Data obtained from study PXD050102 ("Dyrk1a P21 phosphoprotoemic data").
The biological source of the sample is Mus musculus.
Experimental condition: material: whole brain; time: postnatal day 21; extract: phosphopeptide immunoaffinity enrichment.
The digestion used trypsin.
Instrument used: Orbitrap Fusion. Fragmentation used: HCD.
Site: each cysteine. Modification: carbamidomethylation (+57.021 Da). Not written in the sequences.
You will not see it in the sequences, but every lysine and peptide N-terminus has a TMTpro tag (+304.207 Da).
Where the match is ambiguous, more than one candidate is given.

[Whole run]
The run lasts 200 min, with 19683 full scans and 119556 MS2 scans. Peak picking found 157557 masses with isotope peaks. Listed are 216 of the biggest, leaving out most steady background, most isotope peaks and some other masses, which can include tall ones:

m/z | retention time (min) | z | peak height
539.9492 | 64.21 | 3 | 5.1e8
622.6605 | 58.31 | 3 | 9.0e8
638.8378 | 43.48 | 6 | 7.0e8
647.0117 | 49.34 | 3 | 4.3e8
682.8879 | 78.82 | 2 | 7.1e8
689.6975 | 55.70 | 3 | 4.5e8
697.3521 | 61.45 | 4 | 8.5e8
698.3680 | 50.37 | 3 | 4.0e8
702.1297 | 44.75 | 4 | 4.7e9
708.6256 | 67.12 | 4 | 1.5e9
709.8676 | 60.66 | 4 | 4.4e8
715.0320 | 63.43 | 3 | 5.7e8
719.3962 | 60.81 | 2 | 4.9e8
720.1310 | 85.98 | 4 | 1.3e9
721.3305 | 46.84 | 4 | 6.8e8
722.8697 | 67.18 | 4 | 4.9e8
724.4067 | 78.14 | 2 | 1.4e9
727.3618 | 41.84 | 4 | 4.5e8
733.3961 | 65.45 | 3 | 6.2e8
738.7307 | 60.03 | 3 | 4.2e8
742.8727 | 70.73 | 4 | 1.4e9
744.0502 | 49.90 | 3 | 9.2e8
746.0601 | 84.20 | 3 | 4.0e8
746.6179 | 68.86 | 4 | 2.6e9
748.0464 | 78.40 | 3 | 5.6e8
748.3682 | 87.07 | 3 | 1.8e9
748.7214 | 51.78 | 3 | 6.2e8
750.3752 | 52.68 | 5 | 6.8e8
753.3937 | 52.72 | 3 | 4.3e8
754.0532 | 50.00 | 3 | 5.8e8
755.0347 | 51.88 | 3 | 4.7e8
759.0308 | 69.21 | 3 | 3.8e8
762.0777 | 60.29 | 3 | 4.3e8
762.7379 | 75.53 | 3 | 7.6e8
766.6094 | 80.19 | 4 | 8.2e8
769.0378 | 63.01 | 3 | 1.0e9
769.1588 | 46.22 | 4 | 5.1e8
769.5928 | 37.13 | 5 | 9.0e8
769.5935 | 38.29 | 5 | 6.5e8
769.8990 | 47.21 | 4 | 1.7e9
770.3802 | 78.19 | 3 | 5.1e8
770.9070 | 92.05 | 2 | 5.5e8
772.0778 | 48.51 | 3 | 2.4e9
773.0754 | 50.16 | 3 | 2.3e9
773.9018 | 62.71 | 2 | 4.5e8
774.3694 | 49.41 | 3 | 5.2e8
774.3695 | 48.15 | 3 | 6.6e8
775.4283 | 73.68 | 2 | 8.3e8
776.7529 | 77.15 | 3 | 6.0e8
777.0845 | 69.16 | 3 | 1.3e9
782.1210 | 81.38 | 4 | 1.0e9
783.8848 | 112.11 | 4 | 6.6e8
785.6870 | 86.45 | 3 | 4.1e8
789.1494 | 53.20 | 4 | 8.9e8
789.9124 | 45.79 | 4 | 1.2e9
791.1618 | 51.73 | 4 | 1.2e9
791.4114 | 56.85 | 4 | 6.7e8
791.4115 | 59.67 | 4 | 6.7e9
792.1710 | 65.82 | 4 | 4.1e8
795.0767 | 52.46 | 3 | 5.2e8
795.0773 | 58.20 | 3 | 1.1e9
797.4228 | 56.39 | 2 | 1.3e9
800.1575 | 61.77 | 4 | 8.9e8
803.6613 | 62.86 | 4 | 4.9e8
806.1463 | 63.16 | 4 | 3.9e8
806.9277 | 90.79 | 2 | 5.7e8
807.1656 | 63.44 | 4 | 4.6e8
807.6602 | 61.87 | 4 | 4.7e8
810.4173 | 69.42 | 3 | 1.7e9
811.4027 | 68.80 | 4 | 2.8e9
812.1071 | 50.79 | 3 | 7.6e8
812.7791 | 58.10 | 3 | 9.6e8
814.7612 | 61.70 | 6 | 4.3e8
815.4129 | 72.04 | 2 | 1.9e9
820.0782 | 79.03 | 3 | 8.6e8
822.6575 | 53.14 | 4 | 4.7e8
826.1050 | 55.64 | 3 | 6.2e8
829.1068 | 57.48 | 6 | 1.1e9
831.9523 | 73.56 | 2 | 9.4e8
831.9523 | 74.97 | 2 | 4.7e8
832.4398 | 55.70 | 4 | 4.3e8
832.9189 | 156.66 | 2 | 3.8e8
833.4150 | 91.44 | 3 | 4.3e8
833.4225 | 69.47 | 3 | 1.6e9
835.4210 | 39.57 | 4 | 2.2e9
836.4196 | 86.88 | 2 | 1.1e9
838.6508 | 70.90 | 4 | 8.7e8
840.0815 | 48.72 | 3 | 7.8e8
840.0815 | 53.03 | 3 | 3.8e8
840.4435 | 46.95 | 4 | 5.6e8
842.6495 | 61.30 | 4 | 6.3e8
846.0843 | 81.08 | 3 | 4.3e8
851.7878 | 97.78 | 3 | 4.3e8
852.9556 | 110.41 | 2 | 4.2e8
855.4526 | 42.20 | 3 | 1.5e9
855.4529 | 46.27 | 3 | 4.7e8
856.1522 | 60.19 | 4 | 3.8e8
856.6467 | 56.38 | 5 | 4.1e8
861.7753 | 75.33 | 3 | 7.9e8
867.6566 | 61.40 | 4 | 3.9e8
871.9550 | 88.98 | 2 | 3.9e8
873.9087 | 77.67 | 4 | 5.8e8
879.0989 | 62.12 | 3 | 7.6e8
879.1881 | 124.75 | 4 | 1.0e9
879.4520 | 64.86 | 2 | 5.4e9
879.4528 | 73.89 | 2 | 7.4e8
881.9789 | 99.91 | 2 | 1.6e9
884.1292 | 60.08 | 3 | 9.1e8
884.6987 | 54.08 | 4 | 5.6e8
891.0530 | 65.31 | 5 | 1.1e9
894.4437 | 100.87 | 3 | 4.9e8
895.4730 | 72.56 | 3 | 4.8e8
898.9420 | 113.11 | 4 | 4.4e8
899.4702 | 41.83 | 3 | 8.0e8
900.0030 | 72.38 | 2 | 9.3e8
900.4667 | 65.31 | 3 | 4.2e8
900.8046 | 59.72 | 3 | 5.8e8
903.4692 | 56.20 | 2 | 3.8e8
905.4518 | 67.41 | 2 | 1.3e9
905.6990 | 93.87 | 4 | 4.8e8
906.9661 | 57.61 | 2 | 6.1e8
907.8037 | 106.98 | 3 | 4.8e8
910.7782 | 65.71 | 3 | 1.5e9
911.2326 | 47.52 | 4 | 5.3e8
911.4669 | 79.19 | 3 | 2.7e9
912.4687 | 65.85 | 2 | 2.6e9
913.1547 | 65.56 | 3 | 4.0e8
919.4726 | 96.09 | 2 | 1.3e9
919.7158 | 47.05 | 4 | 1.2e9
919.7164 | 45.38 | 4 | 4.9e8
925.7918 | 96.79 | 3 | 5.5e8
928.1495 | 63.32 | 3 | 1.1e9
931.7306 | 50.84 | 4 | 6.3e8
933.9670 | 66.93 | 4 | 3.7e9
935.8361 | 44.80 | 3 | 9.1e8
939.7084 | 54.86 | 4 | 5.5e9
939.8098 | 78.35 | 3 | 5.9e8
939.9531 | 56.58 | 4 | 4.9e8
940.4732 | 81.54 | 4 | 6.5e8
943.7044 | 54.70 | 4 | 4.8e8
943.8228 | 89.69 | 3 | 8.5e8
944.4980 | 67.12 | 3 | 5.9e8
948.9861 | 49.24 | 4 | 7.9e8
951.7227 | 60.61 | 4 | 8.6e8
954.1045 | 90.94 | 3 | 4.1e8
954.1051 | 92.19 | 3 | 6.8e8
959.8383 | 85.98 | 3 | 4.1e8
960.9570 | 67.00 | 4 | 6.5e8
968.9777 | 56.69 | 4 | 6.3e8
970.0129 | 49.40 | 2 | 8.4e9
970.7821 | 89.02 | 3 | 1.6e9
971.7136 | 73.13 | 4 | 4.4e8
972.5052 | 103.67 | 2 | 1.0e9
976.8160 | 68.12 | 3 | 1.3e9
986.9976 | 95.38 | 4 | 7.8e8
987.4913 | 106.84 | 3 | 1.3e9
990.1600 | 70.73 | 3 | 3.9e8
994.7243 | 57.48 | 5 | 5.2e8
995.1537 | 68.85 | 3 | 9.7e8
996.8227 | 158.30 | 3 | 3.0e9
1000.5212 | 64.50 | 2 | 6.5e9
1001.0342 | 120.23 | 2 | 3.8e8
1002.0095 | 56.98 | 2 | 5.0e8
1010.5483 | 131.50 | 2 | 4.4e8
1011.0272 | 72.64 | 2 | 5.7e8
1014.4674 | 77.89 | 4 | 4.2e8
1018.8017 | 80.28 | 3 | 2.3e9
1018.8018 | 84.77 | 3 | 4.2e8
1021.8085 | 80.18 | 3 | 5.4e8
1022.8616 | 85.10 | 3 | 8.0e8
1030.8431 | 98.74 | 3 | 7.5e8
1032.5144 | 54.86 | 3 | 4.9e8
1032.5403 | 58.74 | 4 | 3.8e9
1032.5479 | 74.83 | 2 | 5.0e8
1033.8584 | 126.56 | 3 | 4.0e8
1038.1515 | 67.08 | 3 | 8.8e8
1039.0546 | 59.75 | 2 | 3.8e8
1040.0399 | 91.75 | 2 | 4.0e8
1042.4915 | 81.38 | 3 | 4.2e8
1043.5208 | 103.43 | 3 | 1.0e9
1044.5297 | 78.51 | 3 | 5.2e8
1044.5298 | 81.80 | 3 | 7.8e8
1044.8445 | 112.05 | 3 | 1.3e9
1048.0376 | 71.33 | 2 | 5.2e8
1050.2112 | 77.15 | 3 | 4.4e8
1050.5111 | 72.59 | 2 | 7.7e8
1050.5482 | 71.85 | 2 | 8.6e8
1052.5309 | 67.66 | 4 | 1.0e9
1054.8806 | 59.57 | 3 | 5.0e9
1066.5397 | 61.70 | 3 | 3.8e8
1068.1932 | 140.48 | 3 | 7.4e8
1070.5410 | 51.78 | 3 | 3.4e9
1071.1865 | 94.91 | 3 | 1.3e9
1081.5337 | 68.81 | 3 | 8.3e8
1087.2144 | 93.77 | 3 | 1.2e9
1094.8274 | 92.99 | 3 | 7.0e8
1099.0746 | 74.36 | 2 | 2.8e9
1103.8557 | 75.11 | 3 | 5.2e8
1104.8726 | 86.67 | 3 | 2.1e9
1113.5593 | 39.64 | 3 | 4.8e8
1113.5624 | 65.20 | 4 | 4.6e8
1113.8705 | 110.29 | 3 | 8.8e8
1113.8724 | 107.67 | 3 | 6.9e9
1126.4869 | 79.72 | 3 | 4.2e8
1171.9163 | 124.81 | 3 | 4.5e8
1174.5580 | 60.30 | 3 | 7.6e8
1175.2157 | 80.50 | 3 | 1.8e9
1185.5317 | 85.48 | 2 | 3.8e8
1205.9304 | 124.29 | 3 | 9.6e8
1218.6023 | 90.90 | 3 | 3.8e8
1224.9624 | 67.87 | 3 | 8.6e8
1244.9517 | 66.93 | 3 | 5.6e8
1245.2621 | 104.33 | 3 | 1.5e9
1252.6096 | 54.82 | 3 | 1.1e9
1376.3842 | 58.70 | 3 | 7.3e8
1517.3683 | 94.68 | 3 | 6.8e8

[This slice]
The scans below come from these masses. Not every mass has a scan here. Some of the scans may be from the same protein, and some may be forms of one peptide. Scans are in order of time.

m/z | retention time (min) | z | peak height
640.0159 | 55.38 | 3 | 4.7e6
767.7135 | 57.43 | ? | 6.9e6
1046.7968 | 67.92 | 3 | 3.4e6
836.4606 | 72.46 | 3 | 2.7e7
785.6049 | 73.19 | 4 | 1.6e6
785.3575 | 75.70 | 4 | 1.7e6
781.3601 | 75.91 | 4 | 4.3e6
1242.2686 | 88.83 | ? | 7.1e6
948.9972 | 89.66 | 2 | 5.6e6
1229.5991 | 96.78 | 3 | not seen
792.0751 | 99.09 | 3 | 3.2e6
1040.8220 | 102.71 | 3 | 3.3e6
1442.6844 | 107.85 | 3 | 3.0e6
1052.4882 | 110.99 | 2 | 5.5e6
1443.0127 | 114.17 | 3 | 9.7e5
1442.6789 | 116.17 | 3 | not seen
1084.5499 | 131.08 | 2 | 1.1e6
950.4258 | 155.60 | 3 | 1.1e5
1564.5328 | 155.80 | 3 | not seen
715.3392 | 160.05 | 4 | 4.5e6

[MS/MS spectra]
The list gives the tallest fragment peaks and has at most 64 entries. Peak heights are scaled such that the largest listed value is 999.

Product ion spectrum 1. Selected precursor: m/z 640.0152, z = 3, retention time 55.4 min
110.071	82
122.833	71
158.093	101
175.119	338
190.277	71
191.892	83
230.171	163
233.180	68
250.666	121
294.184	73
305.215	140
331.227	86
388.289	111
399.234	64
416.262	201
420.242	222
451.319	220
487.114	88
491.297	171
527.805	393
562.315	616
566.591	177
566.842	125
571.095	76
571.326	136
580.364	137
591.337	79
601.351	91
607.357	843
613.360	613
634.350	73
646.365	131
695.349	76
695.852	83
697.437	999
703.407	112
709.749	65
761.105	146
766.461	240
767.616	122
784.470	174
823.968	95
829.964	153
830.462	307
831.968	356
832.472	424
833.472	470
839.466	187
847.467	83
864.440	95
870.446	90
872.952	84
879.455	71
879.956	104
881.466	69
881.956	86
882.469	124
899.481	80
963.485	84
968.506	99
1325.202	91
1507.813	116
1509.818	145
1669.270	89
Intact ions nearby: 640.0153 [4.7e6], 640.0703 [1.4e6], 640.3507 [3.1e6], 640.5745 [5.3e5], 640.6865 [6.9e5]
Ion assignments: 697.44 y6+ | 607.36 precursor-H3PO4+++ | 562.32 b5-H3PO4++ | 527.81 b4++ | 175.12 y1+ | 766.46 y7-H3PO4+ | 420.24 b1+ | 416.26 y3+ | 305.22 intact tag | 646.37 b7-H3PO4++ | 158.09 y1-NH3+ | 864.44 y7+ | 695.85 b7++ isotope | 695.35 b7++ | 399.23 y3-NH3+
Best hit: DKSDS(ph)PAIQLR (prob. 0.95)

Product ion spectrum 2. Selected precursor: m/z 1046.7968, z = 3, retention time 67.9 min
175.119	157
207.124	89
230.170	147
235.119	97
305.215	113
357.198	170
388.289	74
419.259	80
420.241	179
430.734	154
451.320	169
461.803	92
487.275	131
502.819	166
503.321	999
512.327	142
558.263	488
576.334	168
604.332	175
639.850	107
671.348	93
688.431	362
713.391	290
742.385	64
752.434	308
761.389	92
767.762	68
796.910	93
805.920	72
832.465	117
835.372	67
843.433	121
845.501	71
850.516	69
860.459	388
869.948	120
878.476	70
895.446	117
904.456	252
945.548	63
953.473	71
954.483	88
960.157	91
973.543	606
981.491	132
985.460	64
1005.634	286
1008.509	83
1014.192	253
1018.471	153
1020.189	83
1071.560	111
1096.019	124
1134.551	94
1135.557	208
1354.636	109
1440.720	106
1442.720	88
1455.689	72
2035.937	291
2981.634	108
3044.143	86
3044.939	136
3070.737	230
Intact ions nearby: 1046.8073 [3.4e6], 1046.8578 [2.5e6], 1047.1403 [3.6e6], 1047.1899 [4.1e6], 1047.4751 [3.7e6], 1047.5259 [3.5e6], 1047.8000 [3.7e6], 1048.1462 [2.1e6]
Ion assignments: 973.54 b6+ | 860.46 b5+ | 688.43 y4-CH4SO+ | 752.43 y4+ | 713.39 b4+ | 904.46 b15-H3PO4++ | 1135.56 y8-H3PO4+ | 420.24 b1+ | 604.33 b8++ | 357.20 b4++ | 451.32 y1+ | 576.33 b3+ | 430.73 b5++ | 487.28 b6++ | 869.95 b14++ | 832.47 a5+ | 305.22 intact tag | 639.85 b9++ | 796.91 b13-H2O++ | 761.39 b12-H2O++ | 805.92 b13++ | 878.48 y6-H3PO4+ | 945.55 a6+
Best hit: DGVHFLPHASSSAQS(ph)PCGS(ph)PGM(ox)K (prob. 0.65); else DGVHFLPHASSS(ph)AQSPCGS(ph)PGM(ox)K (prob. 0.10); else DGVHFLPHASS(ph)SAQSPCGS(ph)PGM(ox)K (prob. 0.05); else DGVHFLPHAS(ph)SSAQSPCGS(ph)PGM(ox)K (prob. 0.05)

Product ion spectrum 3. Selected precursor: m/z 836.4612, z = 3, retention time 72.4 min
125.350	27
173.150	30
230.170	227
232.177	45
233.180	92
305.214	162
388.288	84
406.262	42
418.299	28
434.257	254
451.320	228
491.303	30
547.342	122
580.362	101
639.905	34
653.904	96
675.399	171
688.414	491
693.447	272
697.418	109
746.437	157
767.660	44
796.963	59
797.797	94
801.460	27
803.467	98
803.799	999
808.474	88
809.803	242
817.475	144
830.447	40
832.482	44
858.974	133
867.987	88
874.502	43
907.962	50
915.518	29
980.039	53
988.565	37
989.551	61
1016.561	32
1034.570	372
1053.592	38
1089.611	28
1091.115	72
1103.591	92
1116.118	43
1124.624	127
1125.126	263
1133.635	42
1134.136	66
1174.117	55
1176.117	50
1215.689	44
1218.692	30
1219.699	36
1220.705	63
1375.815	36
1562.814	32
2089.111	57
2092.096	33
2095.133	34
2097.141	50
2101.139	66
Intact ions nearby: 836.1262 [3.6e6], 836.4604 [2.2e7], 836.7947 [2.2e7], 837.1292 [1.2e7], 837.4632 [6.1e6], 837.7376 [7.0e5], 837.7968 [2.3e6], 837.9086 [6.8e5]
Ion assignments: 803.80 precursor-H3PO4+++ | 688.41 b8-H3PO4++ | 1034.57 y6+ | 693.45 y3+ | 434.26 b1+ | 451.32 y1+ | 675.40 b3+ | 305.21 intact tag | 746.44 b4+ | 817.48 b5+ | 858.97 b11-H3PO4++ | 547.34 b2+ | 580.36 y2+ | 653.90 b7++ | 1103.59 y7-H3PO4+ | 808.47 y4+ | 796.96 y9-H3PO4++ | 980.04 b13-H3PO4++ | 907.96 b11++ | 832.48 y10-H3PO4++ | 874.50 b6+ | 406.26 a1+ | 830.45 precursor-H2O+++ | 988.57 y13-H3PO4++ | 1375.82 b8-H3PO4+ | 1016.56 y6-H2O+ | 915.52 b12-H3PO4++ | 801.46 b10-H3PO4++
Best hit: ELQAAGKS(ph)PEDLEK (prob. 0.99)

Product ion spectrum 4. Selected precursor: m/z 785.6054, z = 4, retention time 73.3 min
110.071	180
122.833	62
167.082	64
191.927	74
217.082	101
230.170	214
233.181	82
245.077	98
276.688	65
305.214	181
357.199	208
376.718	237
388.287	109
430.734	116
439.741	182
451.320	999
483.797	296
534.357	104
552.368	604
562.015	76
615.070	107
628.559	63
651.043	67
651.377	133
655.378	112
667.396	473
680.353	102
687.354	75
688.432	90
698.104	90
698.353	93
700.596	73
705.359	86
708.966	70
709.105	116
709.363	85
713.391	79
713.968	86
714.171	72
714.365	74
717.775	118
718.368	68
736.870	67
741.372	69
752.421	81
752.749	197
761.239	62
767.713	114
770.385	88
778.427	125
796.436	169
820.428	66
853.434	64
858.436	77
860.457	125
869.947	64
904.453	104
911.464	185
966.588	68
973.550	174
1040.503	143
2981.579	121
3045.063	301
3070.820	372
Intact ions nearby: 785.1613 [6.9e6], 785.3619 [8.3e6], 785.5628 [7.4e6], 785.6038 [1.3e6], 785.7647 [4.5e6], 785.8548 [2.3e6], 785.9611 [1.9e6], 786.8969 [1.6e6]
Ion assignments: 451.32 y1+ | 376.72 y4++ | 357.20 b4++ | 439.74 y6-H3PO4++ | 305.21 intact tag | 110.07 imm H | 973.55 b6+ | 860.46 b5+ | 430.73 b5++ | 655.38 y3+ | 534.36 y2-CH4SO+ | 904.45 b15-H3PO4++ | 688.43 y4-CH4SO+ | 713.39 b4+ | 869.95 b14++
Best hit: DGVHFLPHASSSAQS(ph)PCGS(ph)PGM(ox)K isolated at M+1 (prob. 0.85); else something unlisted (prob. 0.15)

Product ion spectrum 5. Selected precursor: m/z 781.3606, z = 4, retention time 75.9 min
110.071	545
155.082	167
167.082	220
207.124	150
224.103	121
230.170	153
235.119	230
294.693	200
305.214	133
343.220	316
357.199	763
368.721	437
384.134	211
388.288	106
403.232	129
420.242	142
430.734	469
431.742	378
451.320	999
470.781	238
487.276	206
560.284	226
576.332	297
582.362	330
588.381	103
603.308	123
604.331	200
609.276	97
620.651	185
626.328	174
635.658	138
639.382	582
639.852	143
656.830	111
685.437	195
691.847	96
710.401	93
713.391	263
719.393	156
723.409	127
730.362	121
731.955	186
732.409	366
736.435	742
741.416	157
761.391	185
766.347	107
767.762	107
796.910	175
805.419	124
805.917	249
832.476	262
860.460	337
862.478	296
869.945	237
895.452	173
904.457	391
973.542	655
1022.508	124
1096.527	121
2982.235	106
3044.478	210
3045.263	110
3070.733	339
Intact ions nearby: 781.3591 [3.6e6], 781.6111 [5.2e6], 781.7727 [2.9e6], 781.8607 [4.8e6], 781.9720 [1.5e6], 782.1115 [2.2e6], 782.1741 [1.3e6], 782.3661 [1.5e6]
Ion assignments: 451.32 y1+ | 357.20 b4++ | 736.44 y4+ | 973.54 b6+ | 639.38 y3+ | 110.07 imm H | 430.73 b5++ | 368.72 y4++ | 904.46 b15-H3PO4++ | 431.74 y6-H3PO4++ | 860.46 b5+ | 582.36 y2+ | 576.33 b3+ | 862.48 y6-H3PO4+ | 713.39 b4+ | 805.92 b13++ | 869.95 b14++ | 235.12 internal PH | 560.28 y8-H3PO4++ | 487.28 b6++ | 604.33 b8++ | 761.39 b12-H2O++ | 796.91 b13-H2O++ | 155.08 internal PG | 207.12 internal PH-CO | 639.85 b9++ | 420.24 b1+ | 305.21 intact tag | 403.23 y5-H3PO4++ | 1022.51 y7-H3PO4+ | 609.28 y8++
Best hit: DGVHFLPHASSSAQS(ph)PCGS(ph)PGMK (prob. 0.70); else DGVHFLPHASSS(ph)AQSPCGS(ph)PGMK (prob. 0.10); else DGVHFLPHASS(ph)SAQSPCGS(ph)PGMK (prob. 0.10); else DGVHFLPHAS(ph)SSAQSPCGS(ph)PGMK (prob. 0.05)

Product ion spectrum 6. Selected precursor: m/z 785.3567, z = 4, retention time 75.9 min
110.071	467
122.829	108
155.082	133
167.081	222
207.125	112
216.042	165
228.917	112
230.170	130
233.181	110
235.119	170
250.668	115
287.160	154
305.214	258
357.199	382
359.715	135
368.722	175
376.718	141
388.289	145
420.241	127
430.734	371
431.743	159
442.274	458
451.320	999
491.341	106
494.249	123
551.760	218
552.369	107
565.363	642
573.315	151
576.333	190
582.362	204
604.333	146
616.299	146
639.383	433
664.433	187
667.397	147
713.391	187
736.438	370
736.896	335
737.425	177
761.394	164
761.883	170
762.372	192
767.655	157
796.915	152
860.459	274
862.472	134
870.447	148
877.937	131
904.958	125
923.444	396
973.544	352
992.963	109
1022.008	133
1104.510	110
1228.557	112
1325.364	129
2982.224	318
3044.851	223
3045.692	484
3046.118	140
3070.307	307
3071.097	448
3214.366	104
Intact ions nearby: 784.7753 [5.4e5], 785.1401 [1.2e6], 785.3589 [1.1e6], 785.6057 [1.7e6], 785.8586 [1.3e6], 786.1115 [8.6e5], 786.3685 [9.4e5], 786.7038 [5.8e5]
Ion assignments: 451.32 y1+ | 110.07 imm H | 639.38 y3+ | 357.20 b4++ | 430.73 b5++ | 736.44 y4+ | 973.54 b6+ | 860.46 b5+ | 305.21 intact tag | 582.36 y2+ | 576.33 b3+ | 713.39 b4+ | 368.72 y4++ | 761.39 b12-H2O++ | 431.74 y6-H3PO4++ | 796.92 b13-H2O++ | 604.33 b8++ | 862.47 y6-H3PO4+ | 420.24 b1+
Best hit: DGVHFLPHASSSAQS(ph)P(ox)CGS(ph)PGMK (prob. 0.45); else DGVHFLPH(ox)ASSSAQS(ph)PCGS(ph)PGMK (prob. 0.40); else DGVHFLP(ox)HASSSAQS(ph)PCGS(ph)PGMK (prob. 0.10)

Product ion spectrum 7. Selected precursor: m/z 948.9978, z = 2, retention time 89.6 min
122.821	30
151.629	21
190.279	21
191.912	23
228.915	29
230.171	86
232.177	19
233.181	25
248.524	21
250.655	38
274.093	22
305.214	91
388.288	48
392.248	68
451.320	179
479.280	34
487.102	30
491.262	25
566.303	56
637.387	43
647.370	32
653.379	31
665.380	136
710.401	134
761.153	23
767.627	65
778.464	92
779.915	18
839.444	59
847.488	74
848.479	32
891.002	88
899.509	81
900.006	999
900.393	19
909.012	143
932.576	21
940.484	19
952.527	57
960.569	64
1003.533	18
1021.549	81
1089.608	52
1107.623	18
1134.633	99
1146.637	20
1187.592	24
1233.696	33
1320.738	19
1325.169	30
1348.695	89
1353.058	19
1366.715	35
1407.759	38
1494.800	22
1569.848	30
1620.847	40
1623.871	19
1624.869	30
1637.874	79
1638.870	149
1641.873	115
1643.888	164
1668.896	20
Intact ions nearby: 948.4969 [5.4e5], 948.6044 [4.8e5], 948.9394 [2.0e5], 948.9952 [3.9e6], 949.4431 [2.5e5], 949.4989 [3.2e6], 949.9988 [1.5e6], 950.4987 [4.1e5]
Ion assignments: 900.01 precursor-H3PO4++ | 451.32 y1+ | 665.38 b4+ | 710.40 y4+ | 1134.63 y8-H3PO4+ | 778.46 b5+ | 305.21 intact tag | 1348.70 b11-H3PO4+ | 1021.55 y7-H3PO4+ | 847.49 b6-H3PO4+ | 392.25 b1+ | 960.57 b7-H3PO4+ | 839.44 y5+ | 952.53 y6+ | 1089.61 b8-H3PO4+ | 637.39 a4+ | 1407.76 y11-H3PO4+ | 479.28 b2+ | 1233.70 y9-H3PO4+ | 647.37 b4-H2O+ | 653.38 y3+ | 1187.59 b8+ | 1146.64 b9-H3PO4+ | 940.48 precursor-NH3++ | 1320.74 y10-H3PO4+
Best hit: SSSVLS(ph)LEGSDK (prob. 0.99)

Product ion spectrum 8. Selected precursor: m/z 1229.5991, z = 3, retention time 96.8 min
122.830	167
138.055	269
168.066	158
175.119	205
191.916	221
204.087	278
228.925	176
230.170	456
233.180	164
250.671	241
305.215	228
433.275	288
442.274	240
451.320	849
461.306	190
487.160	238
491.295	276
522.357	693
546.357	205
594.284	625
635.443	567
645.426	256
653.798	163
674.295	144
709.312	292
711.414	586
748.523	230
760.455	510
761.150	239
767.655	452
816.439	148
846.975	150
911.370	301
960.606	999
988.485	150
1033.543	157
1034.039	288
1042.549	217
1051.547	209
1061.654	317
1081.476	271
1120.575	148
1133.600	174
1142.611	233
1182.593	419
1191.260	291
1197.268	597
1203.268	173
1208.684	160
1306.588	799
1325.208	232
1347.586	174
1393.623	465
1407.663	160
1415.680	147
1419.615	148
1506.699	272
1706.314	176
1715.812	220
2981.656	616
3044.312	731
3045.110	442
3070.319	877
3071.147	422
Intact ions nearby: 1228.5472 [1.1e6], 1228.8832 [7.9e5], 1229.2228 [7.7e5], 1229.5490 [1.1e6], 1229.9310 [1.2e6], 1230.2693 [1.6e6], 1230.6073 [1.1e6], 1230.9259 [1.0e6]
Ion assignments: 1306.59 y13+ | 594.28 y6+ | 1393.62 y14+ | 1182.59 b15-NH3++ | 911.37 y9+ | 709.31 y7+ | 433.28 b1+ | 1506.70 y15+ | 1081.48 y11+ | 645.43 b3+ | 305.22 intact tag | 546.36 b2+ | 175.12 y1+ | 653.80 y13++ | 1415.68 y24-H3PO4++
Best hit: QLVNNKDT(ph)TSFEDISPQGISDDSSTGSR (prob. 0.40); else QLVNNKDTTS(ph)FEDISPQGISDDSSTGSR (prob. 0.35); else QLVNNKDTT(ph)SFEDISPQGISDDSSTGSR (prob. 0.25)

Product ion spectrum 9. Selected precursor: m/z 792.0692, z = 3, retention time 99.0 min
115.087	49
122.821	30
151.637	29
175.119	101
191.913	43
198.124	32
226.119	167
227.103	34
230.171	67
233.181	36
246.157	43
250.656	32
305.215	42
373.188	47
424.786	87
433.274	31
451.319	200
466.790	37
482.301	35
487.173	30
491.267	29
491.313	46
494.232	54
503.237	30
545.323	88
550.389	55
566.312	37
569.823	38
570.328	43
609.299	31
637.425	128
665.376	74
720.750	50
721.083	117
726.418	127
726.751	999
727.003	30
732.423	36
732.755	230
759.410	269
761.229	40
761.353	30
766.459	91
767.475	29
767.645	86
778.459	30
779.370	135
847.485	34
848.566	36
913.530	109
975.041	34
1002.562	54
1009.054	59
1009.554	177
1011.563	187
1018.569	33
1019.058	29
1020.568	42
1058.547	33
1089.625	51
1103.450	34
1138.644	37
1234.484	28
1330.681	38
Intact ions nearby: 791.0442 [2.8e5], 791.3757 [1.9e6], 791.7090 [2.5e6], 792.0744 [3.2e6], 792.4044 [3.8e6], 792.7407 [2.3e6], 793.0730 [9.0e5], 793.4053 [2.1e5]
Ion assignments: 759.41 precursor-H3PO4+++ | 175.12 y1+ | 545.32 y8-H3PO4++ | 424.79 y5++ | 665.38 b4+ | 246.16 y2+ | 305.22 intact tag | 566.31 b3+ | 848.57 y5+ | 482.30 y6++ | 847.49 b6-H3PO4+ | 1058.55 b7+ | 778.46 b5+
Best hit: SSSVLS(ph)LEGS(ph)DKGLAR (prob. 0.99)

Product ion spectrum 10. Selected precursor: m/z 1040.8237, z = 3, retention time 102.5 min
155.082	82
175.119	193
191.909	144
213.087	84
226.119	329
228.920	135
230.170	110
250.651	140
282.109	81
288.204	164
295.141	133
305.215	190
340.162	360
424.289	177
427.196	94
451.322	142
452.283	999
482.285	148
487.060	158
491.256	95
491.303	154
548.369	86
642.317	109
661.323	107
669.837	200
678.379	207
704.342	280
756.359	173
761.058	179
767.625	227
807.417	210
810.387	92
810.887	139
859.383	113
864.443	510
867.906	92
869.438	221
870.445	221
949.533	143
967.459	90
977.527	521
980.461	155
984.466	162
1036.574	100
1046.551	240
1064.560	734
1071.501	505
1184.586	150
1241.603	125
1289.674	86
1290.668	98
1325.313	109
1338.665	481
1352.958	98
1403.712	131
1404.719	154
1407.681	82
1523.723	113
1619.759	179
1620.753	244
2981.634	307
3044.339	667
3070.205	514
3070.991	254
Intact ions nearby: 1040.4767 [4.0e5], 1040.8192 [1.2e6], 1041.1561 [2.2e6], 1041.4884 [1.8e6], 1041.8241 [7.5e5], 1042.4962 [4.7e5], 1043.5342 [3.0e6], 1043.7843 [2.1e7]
Ion assignments: 452.28 b1+ | 1064.56 b7+ | 977.53 b6+ | 864.44 b5+ | 1071.50 y9+ | 1338.67 y12+ | 340.16 internal PQN | 226.12 internal PQ | 704.34 y13-H3PO4++ | 1620.75 y15-H3PO4+ isotope | 1046.55 b7-H2O+ | 870.45 y7+ isotope | 869.44 y7+ | 807.42 b4+ | 678.38 b3+ | 669.84 y12++ | 175.12 y1+ | 305.22 intact tag | 1619.76 y15-H3PO4+ | 424.29 a1+ | 756.36 y6+ | 288.20 y2+ | 984.47 y8+ | 1404.72 b10+ isotope | 1184.59 y10+ | 482.29 y4+ | 949.53 a6+ | 810.89 y15-H3PO4++ isotope | 1403.71 b10+ | 1241.60 y11+ | 642.32 y5+ | 661.32 y12-NH3++ | 1290.67 b9+ isotope | 427.20 internal SPQN | 810.39 y15-H3PO4++ | 1289.67 b9+ | 213.09 internal PD | 1407.68 y13-H3PO4+ | 155.08 internal PG
Best hit: FPEEGISPQNPDS(ph)PGLSDLNCGHLR (prob. 0.99)

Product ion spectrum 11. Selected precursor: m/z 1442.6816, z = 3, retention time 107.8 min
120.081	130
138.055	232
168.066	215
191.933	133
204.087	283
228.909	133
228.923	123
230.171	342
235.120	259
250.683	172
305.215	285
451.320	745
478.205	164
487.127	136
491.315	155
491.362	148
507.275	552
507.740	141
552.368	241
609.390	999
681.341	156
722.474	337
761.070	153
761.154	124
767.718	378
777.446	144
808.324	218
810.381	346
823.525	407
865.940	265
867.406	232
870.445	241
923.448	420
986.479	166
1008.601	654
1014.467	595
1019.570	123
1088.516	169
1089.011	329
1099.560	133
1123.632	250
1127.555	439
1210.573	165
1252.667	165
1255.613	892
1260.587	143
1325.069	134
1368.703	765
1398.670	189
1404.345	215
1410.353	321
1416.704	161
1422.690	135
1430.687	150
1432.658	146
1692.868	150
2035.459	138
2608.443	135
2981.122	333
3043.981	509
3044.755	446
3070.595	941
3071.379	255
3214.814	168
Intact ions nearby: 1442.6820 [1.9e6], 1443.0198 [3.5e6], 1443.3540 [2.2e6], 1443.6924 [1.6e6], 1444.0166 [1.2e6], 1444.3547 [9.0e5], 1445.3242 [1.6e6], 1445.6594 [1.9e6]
Ion assignments: 609.39 y3+ | 1255.61 b9+ | 1368.70 b10+ | 451.32 y1+ | 1008.60 y7+ | 1014.47 b7+ | 507.28 b2+ | 1127.56 b8+ | 923.45 b14++ | 823.53 y5+ | 810.38 b5+ | 722.47 y4+ | 1089.01 b17++ isotope | 305.22 intact tag | 865.94 b13++ | 235.12 internal PH | 3071.38 y26+ | 1123.63 y8+ | 552.37 y2+ | 867.41 b6+ | 1088.52 b17++ | 986.48 a7+ | 1252.67 y9+ | 478.21 internal PHQD | 681.34 b4+ | 1692.87 y14-H3PO4+ | 1430.69 y25-H3PO4++ | 1099.56 a8+ | 120.08 imm F
Best hit: SDSSEGFLQLPHQDSQDSSSVGSNS(ph)LEDGQTLGTK (prob. 0.40); else SDSSEGFLQLPHQDSQDSSSVGS(ph)NSLEDGQTLGTK (prob. 0.35); else SDSSEGFLQLPHQDSQDSSS(ph)VGSNSLEDGQTLGTK (prob. 0.10); else SDSSEGFLQLPHQDSQDSS(ph)SVGSNSLEDGQTLGTK (prob. 0.05)

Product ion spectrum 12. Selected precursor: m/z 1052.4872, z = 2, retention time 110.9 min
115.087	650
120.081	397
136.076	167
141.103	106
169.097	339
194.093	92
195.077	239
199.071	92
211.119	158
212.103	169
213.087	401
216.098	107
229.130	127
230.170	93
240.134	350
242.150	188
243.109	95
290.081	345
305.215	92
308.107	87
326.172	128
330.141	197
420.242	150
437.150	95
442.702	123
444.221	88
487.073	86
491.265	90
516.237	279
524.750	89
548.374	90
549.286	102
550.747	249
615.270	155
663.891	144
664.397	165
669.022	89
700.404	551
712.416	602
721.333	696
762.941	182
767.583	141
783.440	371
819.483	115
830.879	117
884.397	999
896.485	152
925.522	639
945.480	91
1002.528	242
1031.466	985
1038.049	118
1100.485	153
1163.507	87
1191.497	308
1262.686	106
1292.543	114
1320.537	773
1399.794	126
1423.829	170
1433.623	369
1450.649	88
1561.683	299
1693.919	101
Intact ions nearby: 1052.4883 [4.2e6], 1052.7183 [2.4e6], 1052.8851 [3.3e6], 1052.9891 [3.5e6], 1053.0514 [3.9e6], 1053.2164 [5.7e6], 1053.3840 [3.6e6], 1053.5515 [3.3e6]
Ion assignments: nothing assigned
Best hit: none found

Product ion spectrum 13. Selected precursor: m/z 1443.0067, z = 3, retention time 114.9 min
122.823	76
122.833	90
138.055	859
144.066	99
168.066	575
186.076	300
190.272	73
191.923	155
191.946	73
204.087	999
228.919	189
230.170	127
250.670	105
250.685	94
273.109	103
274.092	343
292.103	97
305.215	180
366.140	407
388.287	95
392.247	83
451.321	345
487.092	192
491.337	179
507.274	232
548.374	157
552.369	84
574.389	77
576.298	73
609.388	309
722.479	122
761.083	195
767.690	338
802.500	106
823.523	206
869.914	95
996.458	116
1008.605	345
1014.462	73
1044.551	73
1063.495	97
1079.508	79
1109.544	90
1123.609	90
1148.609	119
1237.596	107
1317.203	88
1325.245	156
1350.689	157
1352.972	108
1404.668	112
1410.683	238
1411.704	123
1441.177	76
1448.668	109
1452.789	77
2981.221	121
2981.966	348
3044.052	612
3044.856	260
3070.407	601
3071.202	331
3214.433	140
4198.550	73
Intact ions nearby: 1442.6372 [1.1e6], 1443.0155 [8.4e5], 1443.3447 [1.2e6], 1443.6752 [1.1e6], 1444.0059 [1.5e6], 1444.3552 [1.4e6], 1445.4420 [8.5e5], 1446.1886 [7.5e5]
Ion assignments: 451.32 y1+ | 1008.61 y7+ | 609.39 y3+ | 507.27 b2+ | 823.52 y5+ | 305.22 intact tag | 1350.69 b10-H3PO4+ | 722.48 y4+ | 996.46 b7-H3PO4+ | 1448.67 b10+ | 1237.60 b9-H3PO4+ | 1109.54 b8-H3PO4+ | 552.37 y2+ | 392.25 b1+ | 1079.51 b17-H3PO4++ | 1452.79 y11+ | 576.30 b3-H3PO4+
Best hit: SDS(ph)SEGFLQLPHQDSQDSSSVGSNSLEDGQTLGTK isolated at M+1 (prob. 0.65); else SDSS(ph)EGFLQLPHQDSQDSSSVGSNSLEDGQTLGTK isolated at M+1 (prob. 0.25)

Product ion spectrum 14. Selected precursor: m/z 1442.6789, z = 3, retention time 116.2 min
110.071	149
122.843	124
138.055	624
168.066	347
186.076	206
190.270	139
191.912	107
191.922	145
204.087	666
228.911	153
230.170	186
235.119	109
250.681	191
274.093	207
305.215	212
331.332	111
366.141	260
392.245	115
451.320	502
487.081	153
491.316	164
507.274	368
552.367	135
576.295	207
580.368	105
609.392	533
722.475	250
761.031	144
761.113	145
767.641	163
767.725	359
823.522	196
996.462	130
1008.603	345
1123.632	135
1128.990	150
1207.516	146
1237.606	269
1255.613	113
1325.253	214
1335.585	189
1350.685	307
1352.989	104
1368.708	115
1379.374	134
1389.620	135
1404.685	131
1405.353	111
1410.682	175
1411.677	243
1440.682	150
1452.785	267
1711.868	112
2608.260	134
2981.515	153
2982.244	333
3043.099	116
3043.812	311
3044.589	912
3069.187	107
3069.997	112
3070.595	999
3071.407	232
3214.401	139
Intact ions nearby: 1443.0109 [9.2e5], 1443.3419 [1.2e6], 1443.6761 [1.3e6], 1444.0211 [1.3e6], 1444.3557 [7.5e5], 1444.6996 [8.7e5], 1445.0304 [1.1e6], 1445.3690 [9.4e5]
Ion assignments: 609.39 y3+ | 451.32 y1+ | 507.27 b2+ | 1008.60 y7+ | 1350.69 b10-H3PO4+ | 1237.61 b9-H3PO4+ | 1452.79 y11+ | 722.48 y4+ | 305.22 intact tag | 576.30 b3-H3PO4+ | 823.52 y5+ | 1335.59 b9+ | 110.07 imm H | 1207.52 b8+ | 552.37 y2+ | 1123.63 y8+ | 996.46 b7-H3PO4+ | 392.25 b1+
Best hit: SDS(ph)SEGFLQLPHQDSQDSSSVGSNSLEDGQTLGTK (prob. 0.70); else SDSS(ph)EGFLQLPHQDSQDSSSVGSNSLEDGQTLGTK (prob. 0.20)

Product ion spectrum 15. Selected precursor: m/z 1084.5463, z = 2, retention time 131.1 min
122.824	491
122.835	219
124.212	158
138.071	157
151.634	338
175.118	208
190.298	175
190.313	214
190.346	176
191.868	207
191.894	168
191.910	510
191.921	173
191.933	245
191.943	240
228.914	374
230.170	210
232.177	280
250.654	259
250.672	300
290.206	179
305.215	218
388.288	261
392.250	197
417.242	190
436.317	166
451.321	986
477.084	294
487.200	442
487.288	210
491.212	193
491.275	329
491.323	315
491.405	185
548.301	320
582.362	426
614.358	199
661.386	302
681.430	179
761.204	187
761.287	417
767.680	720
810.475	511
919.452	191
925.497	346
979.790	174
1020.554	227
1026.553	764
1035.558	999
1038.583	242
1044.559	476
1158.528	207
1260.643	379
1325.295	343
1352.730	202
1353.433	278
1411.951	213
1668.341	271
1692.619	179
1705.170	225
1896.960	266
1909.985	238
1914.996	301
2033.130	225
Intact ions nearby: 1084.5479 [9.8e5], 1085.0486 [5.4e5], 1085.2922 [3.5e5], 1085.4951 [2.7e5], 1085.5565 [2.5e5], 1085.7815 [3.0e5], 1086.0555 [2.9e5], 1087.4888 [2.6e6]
Ion assignments: 1035.56 precursor-H3PO4++ | 451.32 y1+ | 810.48 y4+ | 582.36 y2+ | 1260.64 b9-H3PO4+ | 925.50 y5+ | 548.30 b3-H3PO4+ | 1038.58 y6+ | 305.22 intact tag | 392.25 b1+ | 919.45 b6-H3PO4+ | 681.43 y3+
Best hit: SSS(ph)QENLLDEVMK (prob. 0.60); else SS(ph)SQENLLDEVMK (prob. 0.35)

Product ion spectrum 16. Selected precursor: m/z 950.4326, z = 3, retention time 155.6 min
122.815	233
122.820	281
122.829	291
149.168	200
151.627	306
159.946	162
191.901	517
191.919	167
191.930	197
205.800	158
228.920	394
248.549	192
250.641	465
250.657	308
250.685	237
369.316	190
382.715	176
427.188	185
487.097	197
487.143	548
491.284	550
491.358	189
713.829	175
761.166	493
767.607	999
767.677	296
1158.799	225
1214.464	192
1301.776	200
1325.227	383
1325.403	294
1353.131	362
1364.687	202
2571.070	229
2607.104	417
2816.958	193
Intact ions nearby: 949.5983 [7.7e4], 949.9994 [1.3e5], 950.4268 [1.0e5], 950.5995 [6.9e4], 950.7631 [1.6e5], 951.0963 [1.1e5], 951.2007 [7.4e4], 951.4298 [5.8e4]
Ion assignments: nothing assigned
Best hit: unidentified

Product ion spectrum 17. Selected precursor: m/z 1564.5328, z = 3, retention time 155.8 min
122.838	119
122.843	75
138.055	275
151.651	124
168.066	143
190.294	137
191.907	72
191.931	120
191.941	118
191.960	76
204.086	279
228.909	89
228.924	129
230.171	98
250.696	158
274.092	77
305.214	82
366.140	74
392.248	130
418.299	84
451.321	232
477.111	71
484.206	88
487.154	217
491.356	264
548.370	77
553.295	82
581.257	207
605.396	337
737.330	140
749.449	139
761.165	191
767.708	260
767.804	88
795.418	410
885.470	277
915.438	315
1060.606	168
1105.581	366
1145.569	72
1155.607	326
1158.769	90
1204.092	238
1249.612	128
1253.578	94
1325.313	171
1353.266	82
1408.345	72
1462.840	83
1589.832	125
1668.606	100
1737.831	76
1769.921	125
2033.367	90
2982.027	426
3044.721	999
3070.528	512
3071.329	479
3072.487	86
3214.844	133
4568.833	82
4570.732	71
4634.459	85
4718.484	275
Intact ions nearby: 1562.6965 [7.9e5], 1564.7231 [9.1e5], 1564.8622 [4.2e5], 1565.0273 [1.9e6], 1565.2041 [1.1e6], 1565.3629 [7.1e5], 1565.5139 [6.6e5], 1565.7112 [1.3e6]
Ion assignments: nothing assigned
Best hit: not identified

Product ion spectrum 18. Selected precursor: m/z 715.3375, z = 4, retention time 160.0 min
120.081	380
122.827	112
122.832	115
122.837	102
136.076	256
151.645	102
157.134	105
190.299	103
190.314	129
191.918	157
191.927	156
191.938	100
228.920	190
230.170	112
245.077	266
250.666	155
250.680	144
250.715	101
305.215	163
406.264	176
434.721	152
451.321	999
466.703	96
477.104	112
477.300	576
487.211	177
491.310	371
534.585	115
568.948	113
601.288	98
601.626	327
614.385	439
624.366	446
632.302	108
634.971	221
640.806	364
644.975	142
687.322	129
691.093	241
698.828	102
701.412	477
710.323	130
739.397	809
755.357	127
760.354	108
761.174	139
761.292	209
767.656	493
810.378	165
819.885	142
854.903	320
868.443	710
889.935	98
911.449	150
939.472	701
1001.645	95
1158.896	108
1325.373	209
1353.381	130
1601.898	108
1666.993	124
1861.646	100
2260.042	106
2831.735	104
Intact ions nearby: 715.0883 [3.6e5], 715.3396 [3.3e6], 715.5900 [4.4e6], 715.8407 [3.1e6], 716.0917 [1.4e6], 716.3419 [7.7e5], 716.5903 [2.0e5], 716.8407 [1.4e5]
Ion assignments: nothing assigned
Best hit: no peptide assigned

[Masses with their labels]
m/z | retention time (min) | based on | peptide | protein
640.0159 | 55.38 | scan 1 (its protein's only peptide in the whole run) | DKSDS(ph)PAIQLR | Sin3a (rests on one peptide)
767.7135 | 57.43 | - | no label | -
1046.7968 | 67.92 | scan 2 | DGVHFLPHASSSAQS(ph)PCGS(ph)PGM(ox)K (site uncertain) | Ccdc88a
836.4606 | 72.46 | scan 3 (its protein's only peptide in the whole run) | ELQAAGKS(ph)PEDLEK | Gpi (rests on one peptide)
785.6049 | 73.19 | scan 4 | DGVHFLPHASSSAQS(ph)PCGS(ph)PGM(ox)K isolated at M+1 | Ccdc88a
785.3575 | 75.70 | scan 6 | DGVHFLPHASSSAQS(ph)P(ox)CGS(ph)PGMK (site uncertain) | Ccdc88a
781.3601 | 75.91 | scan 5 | DGVHFLPHASSSAQS(ph)PCGS(ph)PGMK (site uncertain) | Ccdc88a
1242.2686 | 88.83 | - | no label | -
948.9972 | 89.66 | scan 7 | SSSVLS(ph)LEGSDK | Plekhg3
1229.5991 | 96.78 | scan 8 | QLVNNKDT(ph)TSFEDISPQGISDDSSTGSR (site uncertain) | Ccdc88a
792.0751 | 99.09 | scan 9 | SSSVLS(ph)LEGS(ph)DKGLAR | Plekhg3
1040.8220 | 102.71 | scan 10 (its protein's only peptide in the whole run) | FPEEGISPQNPDS(ph)PGLSDLNCGHLR | Dnajc12 (rests on one peptide)
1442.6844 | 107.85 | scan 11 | SDSSEGFLQLPHQDSQDSSSVGSNS(ph)LEDGQTLGTK (site uncertain) | Ccdc88a
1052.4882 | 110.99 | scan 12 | no label | -
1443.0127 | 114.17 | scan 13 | SDS(ph)SEGFLQLPHQDSQDSSSVGSNSLEDGQTLGTK isolated at M+1 (site uncertain) | Ccdc88a
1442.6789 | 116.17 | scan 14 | SDS(ph)SEGFLQLPHQDSQDSSSVGSNSLEDGQTLGTK (site uncertain) | Ccdc88a
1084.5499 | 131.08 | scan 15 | SSS(ph)QENLLDEVMK (site uncertain) | Ccdc88a
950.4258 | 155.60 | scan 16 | no label | -
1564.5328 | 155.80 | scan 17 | no label | -
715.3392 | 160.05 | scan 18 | no label | -

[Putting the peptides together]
- Scans 2, 4, 5, 6, 8, 11, 13, 14 and 15: 4 peptides of Girdin (Ccdc88a, Q5SNZ0). These scans cover residues 219-241, 1425-1459, 1553-1580 and 1702-1714 of its 1873 residues.
- Scans 7 and 9: 2 peptides of Pleckstrin homology domain-containing family G member 3 (Plekhg3, Q4VAC9). These scans cover residues 757-772 of its 1341 residues.